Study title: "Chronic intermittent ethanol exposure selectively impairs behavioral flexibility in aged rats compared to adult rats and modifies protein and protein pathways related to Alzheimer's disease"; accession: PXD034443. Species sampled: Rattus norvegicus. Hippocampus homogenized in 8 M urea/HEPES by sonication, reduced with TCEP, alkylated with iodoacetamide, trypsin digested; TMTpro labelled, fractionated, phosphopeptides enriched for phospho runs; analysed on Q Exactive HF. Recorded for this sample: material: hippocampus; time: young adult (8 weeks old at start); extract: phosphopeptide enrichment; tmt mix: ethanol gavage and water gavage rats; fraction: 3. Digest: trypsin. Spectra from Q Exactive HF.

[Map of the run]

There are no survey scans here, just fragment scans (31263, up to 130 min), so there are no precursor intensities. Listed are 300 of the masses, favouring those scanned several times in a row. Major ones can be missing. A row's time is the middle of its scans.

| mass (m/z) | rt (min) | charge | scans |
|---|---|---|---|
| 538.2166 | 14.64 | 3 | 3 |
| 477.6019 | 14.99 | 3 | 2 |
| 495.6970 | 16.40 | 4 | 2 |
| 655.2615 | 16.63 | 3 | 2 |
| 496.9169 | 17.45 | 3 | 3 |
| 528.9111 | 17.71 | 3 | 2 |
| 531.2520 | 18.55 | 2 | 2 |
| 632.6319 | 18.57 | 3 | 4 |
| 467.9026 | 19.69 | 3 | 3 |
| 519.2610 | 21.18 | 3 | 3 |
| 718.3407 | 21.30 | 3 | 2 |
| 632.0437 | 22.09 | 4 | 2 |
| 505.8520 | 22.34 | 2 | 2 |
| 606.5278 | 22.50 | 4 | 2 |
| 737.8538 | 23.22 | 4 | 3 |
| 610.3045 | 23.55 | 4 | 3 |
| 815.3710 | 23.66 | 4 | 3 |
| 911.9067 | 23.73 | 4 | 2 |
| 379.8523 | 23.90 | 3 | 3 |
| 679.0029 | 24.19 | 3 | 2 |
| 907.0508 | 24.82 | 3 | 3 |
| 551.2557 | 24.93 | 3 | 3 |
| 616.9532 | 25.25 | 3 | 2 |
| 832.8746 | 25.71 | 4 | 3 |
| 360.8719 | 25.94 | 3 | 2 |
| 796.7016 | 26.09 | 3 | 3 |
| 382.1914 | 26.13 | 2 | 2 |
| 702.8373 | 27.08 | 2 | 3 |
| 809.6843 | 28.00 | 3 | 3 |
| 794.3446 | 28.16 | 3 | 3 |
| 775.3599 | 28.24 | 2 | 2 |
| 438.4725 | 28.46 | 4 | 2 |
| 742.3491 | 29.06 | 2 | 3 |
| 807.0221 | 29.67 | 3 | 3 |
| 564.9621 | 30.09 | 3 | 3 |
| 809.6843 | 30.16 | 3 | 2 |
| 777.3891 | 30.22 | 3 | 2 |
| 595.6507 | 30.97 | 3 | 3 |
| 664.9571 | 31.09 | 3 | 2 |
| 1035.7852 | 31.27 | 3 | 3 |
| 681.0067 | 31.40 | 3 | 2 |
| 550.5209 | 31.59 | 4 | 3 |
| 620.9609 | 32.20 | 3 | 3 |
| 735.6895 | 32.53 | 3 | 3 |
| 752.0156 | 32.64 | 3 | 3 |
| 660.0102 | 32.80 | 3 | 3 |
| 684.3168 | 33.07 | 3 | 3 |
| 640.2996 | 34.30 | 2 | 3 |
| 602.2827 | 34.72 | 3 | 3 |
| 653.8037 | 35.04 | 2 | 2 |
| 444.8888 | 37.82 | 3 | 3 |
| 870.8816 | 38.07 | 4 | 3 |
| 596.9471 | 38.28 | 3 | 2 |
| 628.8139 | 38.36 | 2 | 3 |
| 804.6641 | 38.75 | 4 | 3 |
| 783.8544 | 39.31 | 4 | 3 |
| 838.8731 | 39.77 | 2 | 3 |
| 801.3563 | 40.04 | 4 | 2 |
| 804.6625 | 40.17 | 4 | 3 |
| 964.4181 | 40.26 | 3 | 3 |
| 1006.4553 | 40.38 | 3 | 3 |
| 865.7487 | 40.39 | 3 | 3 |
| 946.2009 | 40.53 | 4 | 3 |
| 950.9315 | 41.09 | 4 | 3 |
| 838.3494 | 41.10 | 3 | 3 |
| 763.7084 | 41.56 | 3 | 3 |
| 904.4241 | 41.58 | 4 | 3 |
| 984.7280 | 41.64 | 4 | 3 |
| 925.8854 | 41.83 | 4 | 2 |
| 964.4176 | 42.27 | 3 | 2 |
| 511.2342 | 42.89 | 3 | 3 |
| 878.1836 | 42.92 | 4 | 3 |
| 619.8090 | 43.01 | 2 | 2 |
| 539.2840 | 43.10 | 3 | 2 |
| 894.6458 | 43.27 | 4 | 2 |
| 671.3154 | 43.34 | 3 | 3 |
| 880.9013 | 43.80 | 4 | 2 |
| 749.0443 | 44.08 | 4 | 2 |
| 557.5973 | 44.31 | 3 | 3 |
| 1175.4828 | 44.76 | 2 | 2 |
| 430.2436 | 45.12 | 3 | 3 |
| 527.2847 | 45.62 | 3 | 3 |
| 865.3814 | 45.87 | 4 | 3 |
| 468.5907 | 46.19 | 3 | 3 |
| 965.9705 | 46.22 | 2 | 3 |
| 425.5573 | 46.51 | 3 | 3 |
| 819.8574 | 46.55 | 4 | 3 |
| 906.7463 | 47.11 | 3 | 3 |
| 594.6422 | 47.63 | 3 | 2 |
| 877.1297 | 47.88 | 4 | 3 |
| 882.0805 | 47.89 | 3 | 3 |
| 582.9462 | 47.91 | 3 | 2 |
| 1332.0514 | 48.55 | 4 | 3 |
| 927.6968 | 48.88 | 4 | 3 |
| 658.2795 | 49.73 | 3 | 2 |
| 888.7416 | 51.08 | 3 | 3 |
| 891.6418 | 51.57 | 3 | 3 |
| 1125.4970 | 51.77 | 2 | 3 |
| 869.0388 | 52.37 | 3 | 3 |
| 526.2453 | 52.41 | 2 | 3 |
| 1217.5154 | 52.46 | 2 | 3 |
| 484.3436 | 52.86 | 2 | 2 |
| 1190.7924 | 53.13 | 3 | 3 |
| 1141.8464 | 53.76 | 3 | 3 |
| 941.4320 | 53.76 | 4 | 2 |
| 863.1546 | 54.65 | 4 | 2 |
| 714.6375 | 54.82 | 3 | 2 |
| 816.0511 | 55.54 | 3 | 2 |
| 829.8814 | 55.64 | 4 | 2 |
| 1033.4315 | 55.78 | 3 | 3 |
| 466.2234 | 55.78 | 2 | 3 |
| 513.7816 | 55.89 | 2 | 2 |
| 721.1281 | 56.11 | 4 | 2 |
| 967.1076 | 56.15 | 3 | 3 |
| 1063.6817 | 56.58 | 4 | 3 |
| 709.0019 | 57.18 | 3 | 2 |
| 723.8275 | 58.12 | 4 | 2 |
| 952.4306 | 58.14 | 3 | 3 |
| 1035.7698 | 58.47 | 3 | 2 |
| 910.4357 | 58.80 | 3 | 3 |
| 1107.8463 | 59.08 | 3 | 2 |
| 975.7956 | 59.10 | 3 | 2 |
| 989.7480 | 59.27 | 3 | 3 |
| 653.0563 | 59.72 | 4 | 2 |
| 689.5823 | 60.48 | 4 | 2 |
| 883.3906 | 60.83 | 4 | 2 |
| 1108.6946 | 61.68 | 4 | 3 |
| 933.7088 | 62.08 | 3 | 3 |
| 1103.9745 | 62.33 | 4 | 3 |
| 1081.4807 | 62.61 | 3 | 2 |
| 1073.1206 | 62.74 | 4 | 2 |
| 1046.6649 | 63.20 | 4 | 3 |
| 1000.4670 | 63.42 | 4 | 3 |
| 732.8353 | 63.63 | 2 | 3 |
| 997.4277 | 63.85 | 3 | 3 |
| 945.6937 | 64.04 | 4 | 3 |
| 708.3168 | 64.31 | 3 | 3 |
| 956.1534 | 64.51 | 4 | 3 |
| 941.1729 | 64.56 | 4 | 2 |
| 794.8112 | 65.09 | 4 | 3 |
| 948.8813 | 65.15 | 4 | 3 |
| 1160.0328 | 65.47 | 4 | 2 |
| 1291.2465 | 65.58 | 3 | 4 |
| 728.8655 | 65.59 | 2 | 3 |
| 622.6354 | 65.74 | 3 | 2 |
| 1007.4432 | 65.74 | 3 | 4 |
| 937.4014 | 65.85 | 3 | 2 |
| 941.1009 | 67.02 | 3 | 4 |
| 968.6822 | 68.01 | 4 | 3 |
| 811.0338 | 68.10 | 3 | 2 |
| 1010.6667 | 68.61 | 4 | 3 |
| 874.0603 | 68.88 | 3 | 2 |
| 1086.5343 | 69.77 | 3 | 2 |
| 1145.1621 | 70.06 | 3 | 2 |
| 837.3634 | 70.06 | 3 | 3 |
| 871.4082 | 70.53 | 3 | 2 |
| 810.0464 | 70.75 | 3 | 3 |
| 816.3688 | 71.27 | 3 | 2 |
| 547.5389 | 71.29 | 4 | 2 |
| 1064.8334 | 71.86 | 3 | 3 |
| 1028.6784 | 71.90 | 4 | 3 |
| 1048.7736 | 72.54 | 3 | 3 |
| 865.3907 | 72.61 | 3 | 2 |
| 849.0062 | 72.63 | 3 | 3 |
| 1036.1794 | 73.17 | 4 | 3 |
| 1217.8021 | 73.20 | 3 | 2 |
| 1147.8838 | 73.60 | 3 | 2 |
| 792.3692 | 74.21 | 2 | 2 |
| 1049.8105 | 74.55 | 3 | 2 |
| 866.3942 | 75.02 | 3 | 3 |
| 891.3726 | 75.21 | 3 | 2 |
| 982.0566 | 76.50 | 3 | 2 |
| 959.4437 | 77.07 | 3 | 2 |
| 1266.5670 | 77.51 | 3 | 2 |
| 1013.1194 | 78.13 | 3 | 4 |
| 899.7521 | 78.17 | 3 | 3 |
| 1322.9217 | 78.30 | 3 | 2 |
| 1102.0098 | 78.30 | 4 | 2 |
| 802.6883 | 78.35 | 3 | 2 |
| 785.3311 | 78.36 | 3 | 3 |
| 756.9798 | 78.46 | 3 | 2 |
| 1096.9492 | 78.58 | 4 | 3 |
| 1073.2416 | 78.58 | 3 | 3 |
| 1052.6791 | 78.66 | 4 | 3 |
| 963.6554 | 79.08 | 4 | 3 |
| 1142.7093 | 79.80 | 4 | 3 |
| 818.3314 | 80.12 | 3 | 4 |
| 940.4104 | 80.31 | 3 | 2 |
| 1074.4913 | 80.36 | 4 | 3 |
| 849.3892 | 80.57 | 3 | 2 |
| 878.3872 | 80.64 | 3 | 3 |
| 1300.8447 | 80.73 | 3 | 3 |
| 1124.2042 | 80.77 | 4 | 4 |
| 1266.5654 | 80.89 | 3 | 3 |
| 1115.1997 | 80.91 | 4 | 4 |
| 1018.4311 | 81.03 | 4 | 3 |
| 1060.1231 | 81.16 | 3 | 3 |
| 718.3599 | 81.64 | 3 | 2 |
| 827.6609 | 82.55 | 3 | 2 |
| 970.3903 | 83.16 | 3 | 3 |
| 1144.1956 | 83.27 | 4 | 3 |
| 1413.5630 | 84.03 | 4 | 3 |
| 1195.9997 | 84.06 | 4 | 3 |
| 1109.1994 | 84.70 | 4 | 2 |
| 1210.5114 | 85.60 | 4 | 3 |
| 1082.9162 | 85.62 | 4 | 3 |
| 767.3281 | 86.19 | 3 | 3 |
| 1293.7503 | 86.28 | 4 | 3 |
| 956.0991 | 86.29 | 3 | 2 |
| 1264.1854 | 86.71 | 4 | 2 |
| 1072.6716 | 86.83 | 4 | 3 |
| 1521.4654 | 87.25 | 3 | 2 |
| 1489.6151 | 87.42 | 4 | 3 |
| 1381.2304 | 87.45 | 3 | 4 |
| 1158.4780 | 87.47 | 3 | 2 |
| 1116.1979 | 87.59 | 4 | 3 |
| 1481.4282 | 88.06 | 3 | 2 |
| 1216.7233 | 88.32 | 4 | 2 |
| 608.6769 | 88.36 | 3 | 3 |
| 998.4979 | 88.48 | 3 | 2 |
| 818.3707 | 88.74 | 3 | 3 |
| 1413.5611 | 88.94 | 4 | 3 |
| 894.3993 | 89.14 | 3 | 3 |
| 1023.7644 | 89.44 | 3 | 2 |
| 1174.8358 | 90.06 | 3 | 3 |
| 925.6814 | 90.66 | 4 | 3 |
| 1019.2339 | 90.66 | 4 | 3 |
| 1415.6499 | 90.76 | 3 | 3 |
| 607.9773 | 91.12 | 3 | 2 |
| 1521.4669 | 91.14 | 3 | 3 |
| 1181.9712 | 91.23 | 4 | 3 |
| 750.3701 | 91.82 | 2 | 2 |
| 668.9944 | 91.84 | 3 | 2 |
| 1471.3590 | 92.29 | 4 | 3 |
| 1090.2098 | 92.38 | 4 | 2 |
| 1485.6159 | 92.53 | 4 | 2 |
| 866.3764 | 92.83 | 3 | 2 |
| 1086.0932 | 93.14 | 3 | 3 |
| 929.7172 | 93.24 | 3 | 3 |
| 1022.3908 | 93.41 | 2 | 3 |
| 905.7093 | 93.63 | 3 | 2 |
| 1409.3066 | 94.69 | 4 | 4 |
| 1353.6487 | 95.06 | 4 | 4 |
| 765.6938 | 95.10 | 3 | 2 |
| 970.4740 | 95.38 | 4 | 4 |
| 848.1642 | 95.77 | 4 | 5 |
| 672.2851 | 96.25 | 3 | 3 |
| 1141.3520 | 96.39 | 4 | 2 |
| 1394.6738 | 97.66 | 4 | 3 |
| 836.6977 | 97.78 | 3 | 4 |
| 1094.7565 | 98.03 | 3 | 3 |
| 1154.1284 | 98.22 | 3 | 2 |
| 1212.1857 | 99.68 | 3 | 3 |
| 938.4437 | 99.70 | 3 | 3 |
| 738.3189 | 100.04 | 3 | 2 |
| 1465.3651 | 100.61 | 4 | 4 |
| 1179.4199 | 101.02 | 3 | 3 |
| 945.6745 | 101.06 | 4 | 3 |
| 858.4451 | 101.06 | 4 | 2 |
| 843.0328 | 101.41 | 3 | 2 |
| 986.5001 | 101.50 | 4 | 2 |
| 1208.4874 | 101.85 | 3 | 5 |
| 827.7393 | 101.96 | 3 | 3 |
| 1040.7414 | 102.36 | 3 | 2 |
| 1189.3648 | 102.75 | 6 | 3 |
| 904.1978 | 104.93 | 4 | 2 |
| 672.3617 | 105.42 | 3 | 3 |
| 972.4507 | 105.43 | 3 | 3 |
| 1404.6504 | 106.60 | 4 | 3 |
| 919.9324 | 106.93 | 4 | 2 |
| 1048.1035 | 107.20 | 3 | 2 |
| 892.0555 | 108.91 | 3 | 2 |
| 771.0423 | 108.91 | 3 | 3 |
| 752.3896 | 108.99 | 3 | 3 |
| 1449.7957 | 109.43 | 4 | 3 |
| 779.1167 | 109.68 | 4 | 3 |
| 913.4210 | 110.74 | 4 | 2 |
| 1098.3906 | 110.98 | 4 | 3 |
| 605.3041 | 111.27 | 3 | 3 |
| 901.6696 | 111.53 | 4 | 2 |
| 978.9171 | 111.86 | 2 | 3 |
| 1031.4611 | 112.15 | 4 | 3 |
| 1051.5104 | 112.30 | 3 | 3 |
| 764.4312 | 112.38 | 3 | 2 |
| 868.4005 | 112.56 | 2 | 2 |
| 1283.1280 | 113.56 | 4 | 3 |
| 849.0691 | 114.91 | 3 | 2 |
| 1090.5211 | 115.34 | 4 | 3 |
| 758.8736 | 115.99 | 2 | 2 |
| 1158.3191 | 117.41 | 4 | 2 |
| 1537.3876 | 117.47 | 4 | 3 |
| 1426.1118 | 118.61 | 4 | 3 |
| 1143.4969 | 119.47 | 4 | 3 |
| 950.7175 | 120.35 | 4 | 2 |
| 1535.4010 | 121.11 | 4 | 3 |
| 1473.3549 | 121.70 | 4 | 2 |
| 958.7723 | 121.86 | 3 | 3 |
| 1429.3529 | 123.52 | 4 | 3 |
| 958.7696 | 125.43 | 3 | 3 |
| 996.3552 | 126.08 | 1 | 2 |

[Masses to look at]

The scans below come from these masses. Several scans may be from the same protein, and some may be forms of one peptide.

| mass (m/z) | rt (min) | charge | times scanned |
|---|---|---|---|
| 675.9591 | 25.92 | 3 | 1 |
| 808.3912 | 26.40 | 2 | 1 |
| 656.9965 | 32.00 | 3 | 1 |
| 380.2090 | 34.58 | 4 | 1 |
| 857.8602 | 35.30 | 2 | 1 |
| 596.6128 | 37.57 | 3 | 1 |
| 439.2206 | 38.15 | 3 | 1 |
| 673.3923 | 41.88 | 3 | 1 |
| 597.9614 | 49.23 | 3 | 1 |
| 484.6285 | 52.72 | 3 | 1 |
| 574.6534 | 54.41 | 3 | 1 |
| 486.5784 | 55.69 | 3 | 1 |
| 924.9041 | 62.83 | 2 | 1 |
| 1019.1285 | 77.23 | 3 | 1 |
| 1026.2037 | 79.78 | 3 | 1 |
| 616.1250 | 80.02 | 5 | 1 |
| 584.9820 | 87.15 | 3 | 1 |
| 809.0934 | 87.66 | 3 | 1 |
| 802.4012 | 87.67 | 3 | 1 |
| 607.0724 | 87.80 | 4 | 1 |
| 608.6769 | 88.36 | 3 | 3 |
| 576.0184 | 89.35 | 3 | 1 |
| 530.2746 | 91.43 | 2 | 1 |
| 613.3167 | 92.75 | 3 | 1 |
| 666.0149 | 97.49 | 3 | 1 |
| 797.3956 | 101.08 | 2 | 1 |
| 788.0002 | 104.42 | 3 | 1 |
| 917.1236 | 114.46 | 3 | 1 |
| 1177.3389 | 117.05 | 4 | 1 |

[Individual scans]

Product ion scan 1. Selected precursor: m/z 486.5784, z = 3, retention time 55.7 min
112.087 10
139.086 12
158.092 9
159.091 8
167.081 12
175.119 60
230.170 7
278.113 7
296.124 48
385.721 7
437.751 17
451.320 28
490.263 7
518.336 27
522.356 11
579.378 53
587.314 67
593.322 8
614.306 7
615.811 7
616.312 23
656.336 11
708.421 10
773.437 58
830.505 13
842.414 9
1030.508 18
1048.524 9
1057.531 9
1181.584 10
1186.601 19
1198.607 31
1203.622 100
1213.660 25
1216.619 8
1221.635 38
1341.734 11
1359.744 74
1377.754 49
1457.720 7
Leading candidate: (tmtpro)-GRWS(ph)PSLDR, 0.99
From: Regulating synaptic membrane exocytosis 1 (Rims1, A0A0G2KAV8)
Assignments: {"587.314": "y5", "175.119": "y1", "773.437": "b4-H3PO4", "518.336": "b2", "656.336": "y6-H3PO4", "112.087": "R-NH3 immonium", "842.414": "y7-H3PO4", "158.092": "y1-NH3", "159.091": "W immonium", "593.322": "b8-H3PO4++", "490.263": "y4", "1457.720": "p"}

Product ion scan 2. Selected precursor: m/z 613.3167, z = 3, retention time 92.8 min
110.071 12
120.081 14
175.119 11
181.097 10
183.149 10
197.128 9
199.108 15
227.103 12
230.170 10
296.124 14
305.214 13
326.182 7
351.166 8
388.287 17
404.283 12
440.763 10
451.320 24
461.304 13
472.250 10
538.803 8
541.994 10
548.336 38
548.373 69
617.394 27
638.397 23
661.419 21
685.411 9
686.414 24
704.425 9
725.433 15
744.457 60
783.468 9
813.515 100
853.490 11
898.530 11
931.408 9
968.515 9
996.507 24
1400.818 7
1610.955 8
Leading candidate: (tmtpro)-VGSLT(ph)PPSS(ph)PK(tmtpro), 0.95; else (tmtpro)-VGSLT(ph)PPS(ph)SPK(tmtpro), 0.05
From: AP2-associated protein kinase 1 (Aak1, P0C1X8)
Assignments for the leading candidate: {"548.373": "y2", "744.457": "b5-H3PO4", "548.336": "b3", "617.394": "y3-H3PO4", "451.320": "y1", "996.507": "y6", "661.419": "b4", "461.304": "b2", "305.214": "whole tag", "404.283": "b1", "898.530": "y6-H3PO4", "704.425": "y4-H3PO4"}

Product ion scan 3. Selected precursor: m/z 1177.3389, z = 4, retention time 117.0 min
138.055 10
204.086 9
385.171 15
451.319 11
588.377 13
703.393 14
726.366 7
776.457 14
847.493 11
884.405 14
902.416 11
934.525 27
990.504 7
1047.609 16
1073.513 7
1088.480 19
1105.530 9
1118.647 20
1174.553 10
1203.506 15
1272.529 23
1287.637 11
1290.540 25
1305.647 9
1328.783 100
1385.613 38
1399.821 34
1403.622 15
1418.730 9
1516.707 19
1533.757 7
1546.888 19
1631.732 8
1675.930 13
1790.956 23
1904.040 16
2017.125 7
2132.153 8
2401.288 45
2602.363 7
Leading candidate: (tmtpro)-T(ph)DSLTGEDSLLDC(cam)SLLSNPTADLLDEFAPIALSASTHK(tmtpro), 0.65; else (tmtpro)-TDS(ph)LTGEDSLLDC(cam)SLLSNPTADLLDEFAPIALSASTHK(tmtpro), 0.35
From: AP2-associated protein kinase 1 (Aak1, P0C1X8)
Assignments for the leading candidate: {"1328.783": "y10", "2401.288": "y20", "1385.613": "b10-H2O", "1399.821": "y11", "934.525": "y6", "1290.540": "b9", "1790.956": "y14", "1272.529": "b9-H2O", "1118.647": "y8", "1546.888": "y12", "1088.480": "b7", "1516.707": "b11", "1047.609": "y7", "1904.040": "y15", "385.171": "int(PTAD)", "1403.622": "b10", "1203.506": "b8", "776.457": "y4", "703.393": "b4-H3PO4", "884.405": "b5-H2O", "588.377": "y2", "1675.930": "y13", "451.319": "y1", "847.493": "y5", "902.416": "b5", "1105.530": "b8-H3PO4", "1418.730": "b11-H3PO4", "1305.647": "b10-H3PO4", "1631.732": "b12", "2132.153": "y17", "990.504": "b7-H3PO4", "2017.125": "y16", "2602.363": "y22", "1533.757": "b12-H3PO4"}

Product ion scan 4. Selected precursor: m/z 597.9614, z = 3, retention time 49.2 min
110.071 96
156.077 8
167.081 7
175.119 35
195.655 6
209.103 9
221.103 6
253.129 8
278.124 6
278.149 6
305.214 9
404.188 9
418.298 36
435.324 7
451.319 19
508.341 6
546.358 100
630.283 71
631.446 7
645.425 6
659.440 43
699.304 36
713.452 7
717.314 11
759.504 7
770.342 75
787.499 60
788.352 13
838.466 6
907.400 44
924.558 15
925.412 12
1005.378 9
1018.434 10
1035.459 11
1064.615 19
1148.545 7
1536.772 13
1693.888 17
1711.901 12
Leading candidate: (tmtpro)-IQIQHAS(ph)PENDR, 0.99
From: Regulating synaptic membrane exocytosis 1 (Rims1, A0A0G2KAV8)
Assignments: {"546.358": "b2", "110.071": "H immonium", "770.342": "y7-H3PO4", "630.283": "y5", "787.499": "b4", "907.400": "y8-H3PO4", "659.440": "b3", "699.304": "y6-H3PO4", "418.298": "b1", "175.119": "y1", "1064.615": "b7-H3PO4", "924.558": "b5", "1035.459": "y9-H3PO4", "305.214": "whole tag", "209.103": "int(HA)", "1005.378": "y8", "404.188": "y3", "631.446": "a3", "759.504": "a4", "1148.545": "y10-H3PO4"}

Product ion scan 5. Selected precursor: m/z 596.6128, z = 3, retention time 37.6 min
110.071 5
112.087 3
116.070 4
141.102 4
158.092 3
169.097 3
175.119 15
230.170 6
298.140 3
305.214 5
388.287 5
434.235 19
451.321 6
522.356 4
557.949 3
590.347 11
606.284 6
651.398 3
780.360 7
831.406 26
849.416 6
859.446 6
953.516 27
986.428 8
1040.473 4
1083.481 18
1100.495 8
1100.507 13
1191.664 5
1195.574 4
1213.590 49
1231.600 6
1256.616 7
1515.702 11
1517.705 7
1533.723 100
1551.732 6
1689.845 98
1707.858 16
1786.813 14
Leading candidate: (tmtpro)-GDLPGDS(ph)RGDSATR, 0.90
From: Fibrinogen alpha chain (Fga, P06399)
Assignments: {"1213.590": "y12-H3PO4", "831.406": "y8-H3PO4", "434.235": "y4", "175.119": "y1", "1100.507": "y11-H3PO4", "590.347": "b3", "1256.616": "b10-H3PO4", "606.284": "y6", "859.446": "b6", "305.214": "whole tag", "158.092": "y1-NH3", "112.087": "R-NH3 immonium"}

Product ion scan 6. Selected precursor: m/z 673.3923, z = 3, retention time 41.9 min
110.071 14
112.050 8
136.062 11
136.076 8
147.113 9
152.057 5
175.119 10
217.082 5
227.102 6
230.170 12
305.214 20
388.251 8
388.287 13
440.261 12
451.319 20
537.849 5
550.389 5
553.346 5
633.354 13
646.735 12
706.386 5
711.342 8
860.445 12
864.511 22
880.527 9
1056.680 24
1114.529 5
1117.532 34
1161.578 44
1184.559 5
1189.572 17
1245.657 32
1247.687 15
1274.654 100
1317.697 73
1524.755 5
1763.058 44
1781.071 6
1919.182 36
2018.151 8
Leading candidate: (tmtpro)-K(tmtpro)LHS(ph)PASSAK(tmtpro), 0.55; else something else, 0.45
From: TBC1 domain family member 8B (Tbc1d8b, A0A0G2K9M5), if the peptide is right
Assignments: {"1056.680": "b4-H3PO4", "864.511": "y6", "305.214": "whole tag", "451.319": "y1", "110.071": "H immonium", "2018.151": "p"}

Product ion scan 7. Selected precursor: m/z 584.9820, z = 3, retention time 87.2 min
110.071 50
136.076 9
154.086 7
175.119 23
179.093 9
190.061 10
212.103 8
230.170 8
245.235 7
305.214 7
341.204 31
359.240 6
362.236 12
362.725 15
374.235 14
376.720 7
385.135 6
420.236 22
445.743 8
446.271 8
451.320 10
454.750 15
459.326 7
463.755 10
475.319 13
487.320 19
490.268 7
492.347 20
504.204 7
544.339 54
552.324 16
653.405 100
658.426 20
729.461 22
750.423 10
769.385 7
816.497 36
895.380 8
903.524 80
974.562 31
Leading candidate: (tmtpro)-GIS(ph)HASSAIVSLAR, 0.99
From: ubiquitinyl hydrolase 1 (Otud7a, A0ABK0LYK0)
Assignments: {"903.524": "y9", "544.339": "b3-H3PO4", "110.071": "H immonium", "816.497": "y8", "341.204": "b4-H3PO4++", "974.562": "y10", "175.119": "y1", "420.236": "b6-H3PO4++", "729.461": "y7", "658.426": "y6", "552.324": "p-H3PO4+++", "475.319": "b2", "362.236": "b1", "463.755": "b7-H3PO4++", "446.271": "y4", "305.214": "whole tag", "376.720": "b5-H3PO4++", "359.240": "y3"}

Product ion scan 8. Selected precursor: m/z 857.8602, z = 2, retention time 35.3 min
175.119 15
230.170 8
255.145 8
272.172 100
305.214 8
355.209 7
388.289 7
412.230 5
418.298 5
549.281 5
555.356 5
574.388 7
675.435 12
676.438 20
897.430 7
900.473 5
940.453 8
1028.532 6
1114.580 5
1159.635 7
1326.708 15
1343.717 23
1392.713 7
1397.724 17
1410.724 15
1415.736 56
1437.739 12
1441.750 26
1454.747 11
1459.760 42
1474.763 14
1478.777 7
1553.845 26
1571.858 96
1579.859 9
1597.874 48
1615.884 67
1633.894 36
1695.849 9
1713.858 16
Leading candidate: (tmtpro)-IHSEEQS(ph)QEED, 0.80; else something else, 0.20
From: Zinc finger protein 37 (Zfp37, A6J7T5), if the peptide is right
Assignments: {"305.214": "whole tag", "1028.532": "b6", "418.298": "b1", "549.281": "b7-H3PO4++", "555.356": "b2", "900.473": "b5"}

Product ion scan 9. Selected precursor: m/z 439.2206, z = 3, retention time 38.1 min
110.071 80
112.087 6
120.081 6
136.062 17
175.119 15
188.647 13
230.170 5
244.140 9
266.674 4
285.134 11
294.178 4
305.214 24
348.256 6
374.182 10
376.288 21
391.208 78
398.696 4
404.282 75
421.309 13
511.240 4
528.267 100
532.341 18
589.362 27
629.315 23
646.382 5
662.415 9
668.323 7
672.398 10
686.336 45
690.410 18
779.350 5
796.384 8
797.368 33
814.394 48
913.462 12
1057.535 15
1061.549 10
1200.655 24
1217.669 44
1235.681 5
Leading candidate: (tmtpro)-VQGTHFS(ph)R, 0.99
From: Nuclear protein MDM1 (Mdm1, Q5PQN4)
Assignments: {"528.267": "y4-H3PO4", "110.071": "H immonium", "391.208": "y3-H3PO4", "404.282": "b1", "814.394": "y7-H3PO4", "686.336": "y6-H3PO4", "589.362": "b3", "305.214": "whole tag", "629.315": "y5-H3PO4", "376.288": "a1", "532.341": "b2", "690.410": "b4", "175.119": "y1", "285.134": "int(HF)", "672.398": "b4-H2O", "662.415": "a4", "244.140": "y2-H3PO4", "120.081": "F immonium", "112.087": "R-NH3 immonium"}

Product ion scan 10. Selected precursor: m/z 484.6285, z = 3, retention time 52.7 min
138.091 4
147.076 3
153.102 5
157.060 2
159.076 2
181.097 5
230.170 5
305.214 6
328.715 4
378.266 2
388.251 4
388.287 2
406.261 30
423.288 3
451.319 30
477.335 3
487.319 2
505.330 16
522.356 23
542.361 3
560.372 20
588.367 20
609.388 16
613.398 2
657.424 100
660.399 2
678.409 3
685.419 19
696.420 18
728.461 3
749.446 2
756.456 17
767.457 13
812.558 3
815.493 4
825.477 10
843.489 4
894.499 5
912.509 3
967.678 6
Leading candidate: (tmtpro)-TVT(-h2o)PASSAK(tmtpro), 0.85; else something else, 0.15
From: Dihydropyrimidinase-related protein 2 (Dpysl2, A0A8I6ANE0)
Assignments: {"657.424": "a4", "451.319": "y1", "406.261": "b1", "522.356": "y2", "560.372": "a3", "588.367": "b3", "685.419": "b4", "696.420": "y4", "756.456": "b5", "609.388": "y3", "505.330": "b2", "767.457": "y5", "825.477": "b6-H2O", "305.214": "whole tag", "181.097": "int(T(-h2o)P)", "153.102": "int(T(-h2o)P-CO)", "843.489": "b6", "815.493": "a6", "728.461": "a5", "912.509": "b7-H2O", "477.335": "a2", "678.409": "y4-H2O", "749.446": "y5-H2O", "487.319": "b2-H2O", "159.076": "int(AS)", "378.266": "a1"}

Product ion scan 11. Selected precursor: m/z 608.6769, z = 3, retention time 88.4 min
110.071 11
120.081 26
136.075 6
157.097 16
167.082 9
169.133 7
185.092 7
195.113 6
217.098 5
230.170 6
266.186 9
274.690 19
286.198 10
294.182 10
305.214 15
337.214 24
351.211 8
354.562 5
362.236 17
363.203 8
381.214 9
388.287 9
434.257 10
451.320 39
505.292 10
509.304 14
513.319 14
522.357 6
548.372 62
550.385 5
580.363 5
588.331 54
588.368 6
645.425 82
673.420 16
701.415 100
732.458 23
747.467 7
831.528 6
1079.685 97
Leading candidate: (tmtpro)-EAT(ph)LPPVSPPK(tmtpro), 0.99
From: Eukaryotic translation initiation factor 4 gamma 1 (Eif4g1, D3ZU13)
Assignments: {"701.415": "b4-H3PO4", "645.425": "y3", "548.372": "y2", "588.331": "b3-H3PO4", "451.320": "y1", "732.458": "y4", "274.690": "y2++", "157.097": "int(SP-CO)", "305.214": "whole tag", "513.319": "y7++", "434.257": "b1", "294.182": "int(PPV)", "505.292": "b2", "167.082": "int(SP-H2O)", "381.214": "int(PPVS)", "185.092": "int(SP)", "831.528": "y5", "195.113": "int(PP)"}

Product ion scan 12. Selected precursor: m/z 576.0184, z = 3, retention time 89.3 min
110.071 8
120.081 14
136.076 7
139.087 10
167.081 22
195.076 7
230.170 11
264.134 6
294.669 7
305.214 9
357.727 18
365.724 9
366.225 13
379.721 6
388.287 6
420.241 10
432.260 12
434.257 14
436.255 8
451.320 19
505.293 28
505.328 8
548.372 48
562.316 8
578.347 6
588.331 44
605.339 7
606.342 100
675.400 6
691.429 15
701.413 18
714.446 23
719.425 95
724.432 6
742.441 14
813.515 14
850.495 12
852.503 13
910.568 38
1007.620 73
Against scan 11, the neutral mass is about 97.98 Da lighter. Recurring here: that scan's b1, b2, y1 and y2.
Leading candidate: (tmtpro)-EATLPPVS(-h2o)PPK(tmtpro), 0.90
From: Eukaryotic translation initiation factor 4 gamma 1 (Eif4g1, D3ZU13)
Assignments: {"606.342": "b3", "719.425": "b4", "1007.620": "y7", "548.372": "y2", "588.331": "b3-H2O", "910.568": "y6", "505.293": "b2", "714.446": "y4", "167.081": "int(S(-h2o)P)", "451.320": "y1", "357.727": "y4++", "701.413": "b4-H2O", "691.429": "a4", "434.257": "b1", "813.515": "y5", "139.087": "int(S(-h2o)P-CO)", "305.214": "whole tag", "578.347": "a3", "264.134": "int(S(-h2o)PP)"}

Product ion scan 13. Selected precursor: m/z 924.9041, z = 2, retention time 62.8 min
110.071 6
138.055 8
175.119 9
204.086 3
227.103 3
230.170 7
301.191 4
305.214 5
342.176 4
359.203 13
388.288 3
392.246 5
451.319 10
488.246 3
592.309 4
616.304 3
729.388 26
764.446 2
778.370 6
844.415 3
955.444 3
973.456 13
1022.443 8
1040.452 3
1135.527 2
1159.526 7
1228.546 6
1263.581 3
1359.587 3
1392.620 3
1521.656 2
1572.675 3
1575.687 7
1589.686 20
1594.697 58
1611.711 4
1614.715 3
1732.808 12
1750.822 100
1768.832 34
Leading candidate: (tmtpro)-SMS(ph)ADEDLQEPSR, 0.99
From: Negative elongation factor E (Nelfe, A0A8J8XR86)
Assignments: {"729.388": "y6", "359.203": "y3", "973.456": "y8", "175.119": "y1", "1022.443": "b7-H3PO4", "1159.526": "y10", "778.370": "b5-H3PO4", "1228.546": "y11-H3PO4", "305.214": "whole tag", "392.246": "b1", "342.176": "y3-NH3", "592.309": "b3-H3PO4", "1392.620": "b10-H3PO4", "1359.587": "y12-H3PO4", "955.444": "y8-H2O", "616.304": "y5", "844.415": "y7", "488.246": "y4", "1263.581": "b9-H3PO4", "1135.527": "b8-H3PO4"}

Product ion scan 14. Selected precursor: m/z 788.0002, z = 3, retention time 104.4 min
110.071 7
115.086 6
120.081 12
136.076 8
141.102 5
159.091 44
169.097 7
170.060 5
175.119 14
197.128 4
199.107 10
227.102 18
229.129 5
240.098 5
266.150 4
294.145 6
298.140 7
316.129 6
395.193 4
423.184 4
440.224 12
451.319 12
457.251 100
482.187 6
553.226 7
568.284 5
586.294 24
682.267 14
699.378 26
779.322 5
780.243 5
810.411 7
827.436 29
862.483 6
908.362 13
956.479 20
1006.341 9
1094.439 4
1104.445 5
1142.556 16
Leading candidate: (ac)-AT(ph)PEPAESDAEWEQLEPGQR, 0.80; else (ac)-ATPEPAES(ph)DAEWEQLEPGQR, 0.05
From: Zinc finger protein 37 (Zfp37, A6J7T5)
Assignments for the leading candidate: {"457.251": "y4", "159.091": "W immonium", "827.436": "y7", "699.378": "y6", "586.294": "y5", "956.479": "y8", "227.102": "int(PE)", "1142.556": "y9", "175.119": "y1", "440.224": "y4-NH3", "199.107": "int(PE-CO)", "810.411": "y7-NH3", "169.097": "int(PA)", "298.140": "int(EPA)", "316.129": "int(EW)", "294.145": "b3-H3PO4", "568.284": "y5-H2O", "141.102": "int(PA-CO)", "229.129": "y4++", "423.184": "b4-H3PO4", "395.193": "int(PEPA)"}

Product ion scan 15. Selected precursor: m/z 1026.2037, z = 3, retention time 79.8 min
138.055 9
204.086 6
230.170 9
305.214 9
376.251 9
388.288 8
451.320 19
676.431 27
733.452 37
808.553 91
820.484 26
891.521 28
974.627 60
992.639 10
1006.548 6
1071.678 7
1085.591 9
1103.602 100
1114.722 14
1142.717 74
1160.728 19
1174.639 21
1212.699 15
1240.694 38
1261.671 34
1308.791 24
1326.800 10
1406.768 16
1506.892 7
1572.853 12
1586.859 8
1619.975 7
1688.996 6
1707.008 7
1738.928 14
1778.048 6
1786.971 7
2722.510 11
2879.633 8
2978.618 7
Leading candidate: (tmtpro)-AK(tmtpro)PS(ph)PAPS(ph)PTISAPDASGPQK(tmtpro), 0.90; else (tmtpro)-AK(tmtpro)PS(ph)PAPSPT(ph)ISAPDASGPQK(tmtpro), 0.05
From: Peroxisomal biogenesis factor 19 (Pex19, Q9QYU1)
Assignments for the leading candidate: {"1103.602": "y8", "808.553": "b2", "1142.717": "b6-H3PO4", "974.627": "b4-H3PO4", "1240.694": "b6", "733.452": "y4", "1261.671": "y10", "891.521": "y6", "676.431": "y3", "820.484": "y5", "1174.639": "y9", "451.320": "y1", "1406.768": "b8-H3PO4", "1212.699": "a6", "1738.928": "y15-H3PO4", "1572.853": "y13", "1085.591": "y8-H2O", "305.214": "whole tag", "376.251": "b1", "1071.678": "b5-H3PO4", "1006.548": "y7"}

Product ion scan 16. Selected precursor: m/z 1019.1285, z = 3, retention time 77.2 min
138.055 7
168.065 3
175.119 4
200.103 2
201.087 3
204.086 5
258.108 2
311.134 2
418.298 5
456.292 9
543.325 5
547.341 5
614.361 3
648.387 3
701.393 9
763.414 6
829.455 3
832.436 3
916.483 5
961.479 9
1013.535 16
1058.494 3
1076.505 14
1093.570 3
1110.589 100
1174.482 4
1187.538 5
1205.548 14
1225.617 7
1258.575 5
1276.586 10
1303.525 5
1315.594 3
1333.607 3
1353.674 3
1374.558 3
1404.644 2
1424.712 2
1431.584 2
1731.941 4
Leading candidate: (tmtpro)-IETDS(ph)EDEAGAEAQDPPSQSASPALR, 0.99
From: Cullin 7 (Cul7, A0ABK0LTG7)
Assignments: {"1110.589": "y11", "1013.535": "y10", "1076.505": "b7-H3PO4", "1205.548": "b8-H3PO4", "1276.586": "b9-H3PO4", "701.393": "y7", "961.479": "b6-H3PO4", "456.292": "y4", "1225.617": "y12", "763.414": "b4", "418.298": "b1", "547.341": "b2", "916.483": "y9", "1303.525": "b8", "543.325": "y5", "175.119": "y1", "1174.482": "b7", "1333.607": "b10-H3PO4", "648.387": "b3", "1093.570": "y11-NH3", "829.455": "y8", "201.087": "int(EA)", "832.436": "b5-H3PO4", "1374.558": "b9", "614.361": "y6", "1353.674": "y13", "1404.644": "b11-H3PO4", "200.103": "int(AQ)", "258.108": "int(EAG)", "1431.584": "b10", "1424.712": "y14"}

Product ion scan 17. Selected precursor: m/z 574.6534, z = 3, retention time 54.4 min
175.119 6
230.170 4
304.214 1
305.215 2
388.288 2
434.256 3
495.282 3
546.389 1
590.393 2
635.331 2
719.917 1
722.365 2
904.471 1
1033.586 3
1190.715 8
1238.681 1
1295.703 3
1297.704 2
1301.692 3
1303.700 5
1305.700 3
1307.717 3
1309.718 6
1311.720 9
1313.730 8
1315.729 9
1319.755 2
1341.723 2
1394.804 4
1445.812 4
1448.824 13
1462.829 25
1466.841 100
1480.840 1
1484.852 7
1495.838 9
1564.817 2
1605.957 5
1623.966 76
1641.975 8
Leading candidate: (tmtpro)-EGGSSLS(ph)IK(tmtpro)R, 0.85; else (tmtpro)-EGGSS(ph)LSIK(tmtpro)R, 0.05
From: Insulin receptor (Insr, P15127)
Assignments for the leading candidate: {"1190.715": "y9-H3PO4", "175.119": "y1", "434.256": "b1", "305.215": "whole tag", "722.365": "b5", "590.393": "y2-NH3", "635.331": "b4", "904.471": "b7-H3PO4", "304.214": "y2++"}

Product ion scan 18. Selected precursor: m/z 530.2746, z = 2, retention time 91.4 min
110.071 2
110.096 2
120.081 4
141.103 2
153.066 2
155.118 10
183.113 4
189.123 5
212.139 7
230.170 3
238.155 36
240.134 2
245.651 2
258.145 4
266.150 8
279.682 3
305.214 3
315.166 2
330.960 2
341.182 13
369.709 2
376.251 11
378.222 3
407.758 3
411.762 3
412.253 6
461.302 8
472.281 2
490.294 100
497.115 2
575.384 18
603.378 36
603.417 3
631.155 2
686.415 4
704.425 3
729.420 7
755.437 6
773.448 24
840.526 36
Leading candidate: (tmtpro)-ANITS(ph)LG, 0.95
From: Dihydropyrimidinase-related protein 2 (Dpysl2, A0A8I6ANE0) (or a close relative)
Assignments: {"490.294": "b2", "603.378": "b3", "773.448": "b5-H3PO4", "575.384": "a3", "376.251": "b1", "189.123": "y2", "258.145": "y3-H3PO4", "686.415": "b4-H2O", "305.214": "whole tag", "704.425": "b4", "472.281": "b2-H2O"}

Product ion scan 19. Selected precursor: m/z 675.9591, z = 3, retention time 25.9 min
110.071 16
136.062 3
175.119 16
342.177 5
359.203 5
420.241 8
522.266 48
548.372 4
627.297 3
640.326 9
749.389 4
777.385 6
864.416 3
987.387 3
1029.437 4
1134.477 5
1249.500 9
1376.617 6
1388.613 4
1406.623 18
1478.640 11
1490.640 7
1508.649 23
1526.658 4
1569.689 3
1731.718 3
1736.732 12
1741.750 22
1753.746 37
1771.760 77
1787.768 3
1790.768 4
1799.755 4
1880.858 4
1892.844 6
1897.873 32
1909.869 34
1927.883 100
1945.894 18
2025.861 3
Leading candidate: (tmtpro)-DYGHSSS(ph)RDDYPSR, 0.50; else (tmtpro)-DYGHSS(ph)SRDDYPSR, 0.45
From: RNA-binding motif protein, X chromosome (Rbmx, Q4V898)
Assignments for the leading candidate: {"522.266": "y4", "1508.649": "y13-H3PO4", "1406.623": "b10-H3PO4", "110.071": "H immonium", "175.119": "y1", "640.326": "b3", "420.241": "b1", "777.385": "b4", "342.177": "y3-NH3", "359.203": "y3", "749.389": "a4", "864.416": "b5", "1569.689": "b11-H3PO4", "2025.861": "p"}

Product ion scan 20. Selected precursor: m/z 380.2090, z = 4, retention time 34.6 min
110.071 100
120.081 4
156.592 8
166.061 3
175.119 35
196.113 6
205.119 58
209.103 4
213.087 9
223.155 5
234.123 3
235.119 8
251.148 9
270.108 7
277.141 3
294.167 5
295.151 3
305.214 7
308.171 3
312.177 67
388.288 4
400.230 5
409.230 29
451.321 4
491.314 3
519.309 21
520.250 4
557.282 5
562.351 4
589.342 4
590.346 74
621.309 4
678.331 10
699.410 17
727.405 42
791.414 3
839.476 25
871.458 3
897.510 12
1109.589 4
Leading candidate: (tmtpro)-DVAHLGPDPHR, 0.99
From: Dihydropyrimidinase-related protein 2 (Dpysl2, A0A8I6ANE0)
Assignments: {"110.071": "H immonium", "590.346": "b3", "312.177": "y2", "205.119": "y3++", "727.405": "b4", "175.119": "y1", "409.230": "y3", "519.309": "b2", "699.410": "a4", "897.510": "b6", "678.331": "y6", "213.087": "int(PD)", "251.148": "int(HL)", "156.592": "y2++", "235.119": "int(PH)", "270.108": "int(GPD)", "305.214": "whole tag", "294.167": "y2-H2O", "223.155": "int(HL-CO)", "562.351": "a3", "1109.589": "b8", "621.309": "y5", "209.103": "int(AH)", "308.171": "int(VAH)", "295.151": "y2-NH3", "791.414": "y7", "491.314": "a2"}

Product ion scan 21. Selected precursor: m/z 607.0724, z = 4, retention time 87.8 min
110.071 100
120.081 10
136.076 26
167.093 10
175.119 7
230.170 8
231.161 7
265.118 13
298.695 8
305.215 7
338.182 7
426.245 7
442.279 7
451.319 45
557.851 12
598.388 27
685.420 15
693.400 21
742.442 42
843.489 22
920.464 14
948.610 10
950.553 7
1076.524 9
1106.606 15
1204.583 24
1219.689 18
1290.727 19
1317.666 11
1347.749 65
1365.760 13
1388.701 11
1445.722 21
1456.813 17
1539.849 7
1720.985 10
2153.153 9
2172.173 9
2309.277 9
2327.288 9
Leading candidate: (tmtpro)-RYS(ph)WVQLAGHTGSFK(tmtpro), 0.99
From: Inositol-trisphosphate 3-kinase A (Itpka, P17105)
Assignments: {"110.071": "H immonium", "1347.749": "b9-H3PO4", "451.319": "y1", "742.442": "y4", "598.388": "y2", "136.076": "Y immonium", "1204.583": "b6", "843.489": "y5", "693.400": "b3-H3PO4", "1445.722": "b9", "1290.727": "b8-H3PO4", "1219.689": "b7-H3PO4", "1106.606": "b6-H3PO4", "685.420": "y3", "1388.701": "b8", "1317.666": "b7", "120.081": "F immonium", "1076.524": "b5", "231.161": "b1++", "305.215": "whole tag"}

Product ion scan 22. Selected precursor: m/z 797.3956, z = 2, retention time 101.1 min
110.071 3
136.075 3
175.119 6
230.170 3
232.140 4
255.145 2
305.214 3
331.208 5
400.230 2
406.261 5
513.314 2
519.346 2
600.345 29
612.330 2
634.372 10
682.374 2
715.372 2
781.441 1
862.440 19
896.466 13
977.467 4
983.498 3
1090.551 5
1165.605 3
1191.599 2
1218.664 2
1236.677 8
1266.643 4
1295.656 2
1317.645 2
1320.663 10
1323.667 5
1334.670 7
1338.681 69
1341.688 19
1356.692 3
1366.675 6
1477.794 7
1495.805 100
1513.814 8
Leading candidate: (tmtpro)-TIDFDSLS(ph)VGR, 0.99
From: Dihydropyrimidinase-related protein 2 (Dpysl2, A0A8I6ANE0)
Assignments: {"600.345": "y6-H3PO4", "862.440": "y8-H3PO4", "896.466": "b5", "634.372": "b3", "175.119": "y1", "406.261": "b1", "1090.551": "y10-H3PO4", "331.208": "y3", "232.140": "y2", "977.467": "y9-H3PO4", "983.498": "b6", "1165.605": "b8-H3PO4", "305.214": "whole tag", "400.230": "y4-H3PO4", "519.346": "b2", "715.372": "y7-H3PO4", "513.314": "y5-H3PO4", "781.441": "b4"}

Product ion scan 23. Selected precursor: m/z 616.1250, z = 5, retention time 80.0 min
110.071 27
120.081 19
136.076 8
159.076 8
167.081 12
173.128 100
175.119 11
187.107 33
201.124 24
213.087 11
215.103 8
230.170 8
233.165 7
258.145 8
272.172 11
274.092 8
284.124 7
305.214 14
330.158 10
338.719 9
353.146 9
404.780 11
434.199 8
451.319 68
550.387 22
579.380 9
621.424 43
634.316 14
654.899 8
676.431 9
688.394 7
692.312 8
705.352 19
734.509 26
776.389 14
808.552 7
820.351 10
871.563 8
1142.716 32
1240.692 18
The same neutral mass as scan 15, at another charge and at about the same time. Recurring here: scan 15's b2, b6, y1 and y3.
Leading candidate: (tmtpro)-AK(tmtpro)PS(ph)PAPS(ph)PTISAPDASGPQK(tmtpro), 0.60; else (tmtpro)-AK(tmtpro)PS(ph)PAPSPTIS(ph)APDASGPQK(tmtpro), 0.10; else (tmtpro)-AK(tmtpro)PS(ph)PAPSPTISAPDAS(ph)GPQK(tmtpro), 0.10; else (tmtpro)-AK(tmtpro)PS(ph)PAPSPT(ph)ISAPDASGPQK(tmtpro), 0.05
From: Peroxisomal biogenesis factor 19 (Pex19, Q9QYU1)
Assignments for the leading candidate: {"451.319": "y1", "1142.716": "b6-H3PO4", "1240.692": "b6", "305.214": "whole tag", "404.780": "b2++", "579.380": "y2", "676.431": "y3", "338.719": "y3++", "284.124": "int(APD)", "808.552": "b2"}

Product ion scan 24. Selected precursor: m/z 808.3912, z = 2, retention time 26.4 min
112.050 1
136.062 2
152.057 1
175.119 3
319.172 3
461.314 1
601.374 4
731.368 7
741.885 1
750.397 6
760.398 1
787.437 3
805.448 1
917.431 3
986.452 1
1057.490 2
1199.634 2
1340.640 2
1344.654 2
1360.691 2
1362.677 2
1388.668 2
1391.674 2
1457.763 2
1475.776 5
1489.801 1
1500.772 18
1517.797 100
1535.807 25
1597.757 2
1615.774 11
Leading candidate: (tmtpro)-RAS(ph)GEPSVESGR, 0.90
From: Dihydropyrimidinase-related protein 2 (Dpysl2, A0A8I6ANE0)
Assignments: {"1615.774": "p", "731.368": "y7", "601.374": "b3-H3PO4", "917.431": "y9", "319.172": "y3", "175.119": "y1", "787.437": "b5-H3PO4", "1199.634": "b9-H3PO4", "1057.490": "y11-H3PO4", "461.314": "b1", "986.452": "y10-H3PO4"}

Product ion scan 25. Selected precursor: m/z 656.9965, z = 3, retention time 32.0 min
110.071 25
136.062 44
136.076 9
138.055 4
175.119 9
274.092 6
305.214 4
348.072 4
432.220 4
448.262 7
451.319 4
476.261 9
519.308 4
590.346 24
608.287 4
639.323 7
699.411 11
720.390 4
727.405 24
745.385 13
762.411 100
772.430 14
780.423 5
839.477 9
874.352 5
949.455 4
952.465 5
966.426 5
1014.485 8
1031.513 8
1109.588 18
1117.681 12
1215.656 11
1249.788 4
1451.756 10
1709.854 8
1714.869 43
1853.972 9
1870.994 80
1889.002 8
Against scan 20, this peptide measures about 451.16 Da heavier. The peaks in common include that scan's b2, b3, b4, b8 and y1.
Leading candidate: (tmtpro)-DVAHLGPDPHRQS(ph)R, 0.99
From: Dihydropyrimidinase-related protein 2 (Dpysl2, A0A8I6ANE0)
Assignments: {"762.411": "y6-H3PO4", "110.071": "H immonium", "727.405": "b4", "590.346": "b3", "1109.588": "b8", "699.411": "a4", "1451.756": "y13-H3PO4", "175.119": "y1", "1031.513": "y9-H3PO4", "305.214": "whole tag", "519.308": "b2"}

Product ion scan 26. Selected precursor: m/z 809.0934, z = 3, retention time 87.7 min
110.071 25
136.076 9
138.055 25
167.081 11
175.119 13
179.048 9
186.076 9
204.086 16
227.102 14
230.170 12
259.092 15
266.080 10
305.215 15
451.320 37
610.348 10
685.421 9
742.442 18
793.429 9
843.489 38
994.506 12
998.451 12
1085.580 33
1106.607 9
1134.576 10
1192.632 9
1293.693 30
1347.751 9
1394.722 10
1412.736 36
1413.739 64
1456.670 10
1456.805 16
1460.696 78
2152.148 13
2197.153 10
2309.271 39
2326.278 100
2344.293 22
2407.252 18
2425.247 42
Same neutral mass as scan 21, at another charge and at about the same time. Shared peaks include scan 21's y1, y3, y4 and y5.
Leading candidate: (tmtpro)-RYS(ph)WVQLAGHTGSFK(tmtpro), 0.99
From: Inositol-trisphosphate 3-kinase A (Itpka, P17105)
Assignments: {"843.489": "y5", "451.320": "y1", "110.071": "H immonium", "742.442": "y4", "305.215": "whole tag", "610.348": "b7-H3PO4++", "136.076": "Y immonium", "793.429": "b11-H3PO4++", "1106.607": "b6-H3PO4", "685.421": "y3", "1347.751": "b9-H3PO4"}

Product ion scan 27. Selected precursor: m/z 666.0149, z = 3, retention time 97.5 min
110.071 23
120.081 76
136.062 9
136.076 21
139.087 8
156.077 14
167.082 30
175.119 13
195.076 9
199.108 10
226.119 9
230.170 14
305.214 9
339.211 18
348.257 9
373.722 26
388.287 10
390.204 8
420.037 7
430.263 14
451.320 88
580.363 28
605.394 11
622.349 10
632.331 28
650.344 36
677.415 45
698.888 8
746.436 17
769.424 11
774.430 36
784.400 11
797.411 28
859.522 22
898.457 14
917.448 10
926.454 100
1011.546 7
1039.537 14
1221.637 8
Leading candidate: (tmtpro)-GNSSFEILS(ph)PEK(tmtpro), 0.99
From: Nuclear protein MDM1 (Mdm1, Q5PQN4)
Assignments: {"926.454": "b6", "451.320": "y1", "120.081": "F immonium", "677.415": "y3", "650.344": "b4", "632.331": "b4-H2O", "580.363": "y2", "797.411": "b5", "373.722": "y4-H3PO4++", "859.522": "y5-H3PO4", "339.211": "y3++", "746.436": "y4-H3PO4", "898.457": "a6", "430.263": "y5-H3PO4++", "1039.537": "b7", "622.349": "a4", "305.214": "whole tag", "1221.637": "b9-H3PO4", "390.204": "int(FEI)", "1011.546": "a7"}

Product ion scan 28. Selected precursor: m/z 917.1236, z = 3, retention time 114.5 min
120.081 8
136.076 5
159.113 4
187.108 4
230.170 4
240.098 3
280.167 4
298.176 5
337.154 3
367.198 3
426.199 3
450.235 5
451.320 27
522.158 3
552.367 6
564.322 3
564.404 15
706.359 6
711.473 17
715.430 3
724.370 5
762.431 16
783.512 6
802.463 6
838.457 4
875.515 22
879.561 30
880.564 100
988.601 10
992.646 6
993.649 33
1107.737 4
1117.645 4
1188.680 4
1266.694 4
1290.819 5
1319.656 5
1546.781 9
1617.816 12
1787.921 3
Leading candidate: (tmtpro)-QTFIGHESDINAVAFFPNGYAF, 0.60; else something else, 0.40
From: Guanine nucleotide-binding protein G(I)/G(S)/G(T) subunit beta-2 (Gnb2, P54313), if the peptide is right
Assignments: {"1617.816": "b12", "1546.781": "b11", "120.081": "F immonium", "1319.656": "b9", "136.076": "Y immonium", "1787.921": "b14"}

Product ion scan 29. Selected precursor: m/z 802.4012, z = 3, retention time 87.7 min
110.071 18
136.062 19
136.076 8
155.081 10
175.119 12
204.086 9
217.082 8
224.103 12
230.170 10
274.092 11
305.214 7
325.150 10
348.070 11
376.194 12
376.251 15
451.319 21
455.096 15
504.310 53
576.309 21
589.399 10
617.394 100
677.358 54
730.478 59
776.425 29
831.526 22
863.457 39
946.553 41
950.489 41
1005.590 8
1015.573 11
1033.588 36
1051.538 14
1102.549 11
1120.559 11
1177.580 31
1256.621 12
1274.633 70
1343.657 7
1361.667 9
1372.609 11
Leading candidate: (tmtpro)-AQLITDSPGS(ph)TSSVTSINSR, 0.98
From: 5-hydroxytryptamine receptor 1B (Htr1b, P28564)
Assignments: {"617.394": "b3", "1274.633": "y13-H3PO4", "730.478": "b4", "677.358": "y6", "504.310": "b2", "946.553": "b6", "950.489": "y9", "863.457": "y8", "1033.588": "b7", "1177.580": "y12-H3PO4", "776.425": "y7", "831.526": "b5", "576.309": "y5", "376.251": "b1", "1051.538": "y10", "175.119": "y1", "376.194": "y3", "1015.573": "b7-H2O", "1372.609": "y13", "1120.559": "y11-H3PO4", "589.399": "a3", "155.081": "int(PG)", "1361.667": "y14-H3PO4", "1005.590": "a7", "217.082": "int(TD)", "305.214": "whole tag"}

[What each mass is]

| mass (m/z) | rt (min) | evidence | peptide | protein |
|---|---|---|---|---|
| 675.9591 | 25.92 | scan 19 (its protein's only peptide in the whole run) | (tmtpro)-DYGHSSS(ph)RDDYPSR (site uncertain) | Rbmx (rests on one peptide) |
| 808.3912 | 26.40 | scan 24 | (tmtpro)-RAS(ph)GEPSVESGR | Dpysl2 |
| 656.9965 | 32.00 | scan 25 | (tmtpro)-DVAHLGPDPHRQS(ph)R | Dpysl2 |
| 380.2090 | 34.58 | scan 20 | (tmtpro)-DVAHLGPDPHR | Dpysl2 |
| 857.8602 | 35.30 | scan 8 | (tmtpro)-IHSEEQS(ph)QEED (uncertain) | Zfp37, if the peptide is right |
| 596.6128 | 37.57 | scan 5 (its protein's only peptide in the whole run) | (tmtpro)-GDLPGDS(ph)RGDSATR | Fga (rests on one peptide) |
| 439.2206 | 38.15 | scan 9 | (tmtpro)-VQGTHFS(ph)R | Mdm1 |
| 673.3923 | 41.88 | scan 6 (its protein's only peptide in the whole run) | (tmtpro)-K(tmtpro)LHS(ph)PASSAK(tmtpro) (uncertain) | Tbc1d8b, if the peptide is right (rests on one peptide) |
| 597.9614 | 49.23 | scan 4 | (tmtpro)-IQIQHAS(ph)PENDR | Rims1 |
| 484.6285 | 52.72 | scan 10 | (tmtpro)-TVT(-h2o)PASSAK(tmtpro) | Dpysl2 |
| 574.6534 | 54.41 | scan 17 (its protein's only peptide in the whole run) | (tmtpro)-EGGSSLS(ph)IK(tmtpro)R (site uncertain) | Insr (rests on one peptide) |
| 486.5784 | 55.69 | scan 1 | (tmtpro)-GRWS(ph)PSLDR | Rims1 |
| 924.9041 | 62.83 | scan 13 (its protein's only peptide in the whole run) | (tmtpro)-SMS(ph)ADEDLQEPSR | Nelfe (rests on one peptide) |
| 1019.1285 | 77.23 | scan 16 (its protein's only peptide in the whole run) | (tmtpro)-IETDS(ph)EDEAGAEAQDPPSQSASPALR | Cul7 (rests on one peptide) |
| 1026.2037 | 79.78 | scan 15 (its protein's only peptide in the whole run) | (tmtpro)-AK(tmtpro)PS(ph)PAPS(ph)PTISAPDASGPQK(tmtpro) (site uncertain) | Pex19 (rests on one peptide) |
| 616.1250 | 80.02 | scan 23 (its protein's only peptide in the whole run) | (tmtpro)-AK(tmtpro)PS(ph)PAPS(ph)PTISAPDASGPQK(tmtpro) (site uncertain) | Pex19 (rests on one peptide) |
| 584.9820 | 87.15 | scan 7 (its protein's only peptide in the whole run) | (tmtpro)-GIS(ph)HASSAIVSLAR | Otud7a (rests on one peptide) |
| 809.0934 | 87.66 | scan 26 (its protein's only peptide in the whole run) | (tmtpro)-RYS(ph)WVQLAGHTGSFK(tmtpro) | Itpka (rests on one peptide) |
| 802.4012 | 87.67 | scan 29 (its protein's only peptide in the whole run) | (tmtpro)-AQLITDSPGS(ph)TSSVTSINSR | Htr1b (rests on one peptide) |
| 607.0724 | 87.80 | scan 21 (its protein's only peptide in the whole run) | (tmtpro)-RYS(ph)WVQLAGHTGSFK(tmtpro) | Itpka (rests on one peptide) |
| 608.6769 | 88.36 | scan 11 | (tmtpro)-EAT(ph)LPPVSPPK(tmtpro) | Eif4g1 |
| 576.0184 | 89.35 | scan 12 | (tmtpro)-EATLPPVS(-h2o)PPK(tmtpro) | Eif4g1 |
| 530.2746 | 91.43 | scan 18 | (tmtpro)-ANITS(ph)LG | Dpysl2 (or a close relative) |
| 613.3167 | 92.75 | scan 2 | (tmtpro)-VGSLT(ph)PPSS(ph)PK(tmtpro) (site uncertain) | Aak1 |
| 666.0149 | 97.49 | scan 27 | (tmtpro)-GNSSFEILS(ph)PEK(tmtpro) | Mdm1 |
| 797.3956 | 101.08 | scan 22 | (tmtpro)-TIDFDSLS(ph)VGR | Dpysl2 |
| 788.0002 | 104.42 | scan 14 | (ac)-AT(ph)PEPAESDAEWEQLEPGQR (site uncertain) | Zfp37 |
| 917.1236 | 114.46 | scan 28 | (tmtpro)-QTFIGHESDINAVAFFPNGYAF (uncertain) | Gnb2, if the peptide is right |
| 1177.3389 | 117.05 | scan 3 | (tmtpro)-T(ph)DSLTGEDSLLDC(cam)SLLSNPTADLLDEFAPIALSASTHK(tmtpro) (site uncertain) | Aak1 |

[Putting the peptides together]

- Scans 1 and 4: 2 peptides of Regulating synaptic membrane exocytosis 1 (Rims1, A0A0G2KAV8). These scans cover residues 1109-1117 and 1125-1136 of its 1667 residues.
- Scans 2 and 3: 2 peptides of AP2-associated protein kinase 1 (Aak1, P0C1X8). These scans cover residues 617-627 and 857-894 of its 962 residues.
- Scans 9 and 27: 2 peptides of Nuclear protein MDM1 (Mdm1, Q5PQN4). These scans cover residues 258-269 and 360-367 of its 719 residues.
- Scans 10, 18, 20, 22, 24 and 25: 6 peptides of Dihydropyrimidinase-related protein 2 (Dpysl2, A0A8I6ANE0). These scans cover residues 49-59, 70-95, 613-621 and 667-673 of its 673 residues. 1 of the peptides could also come from a close relative.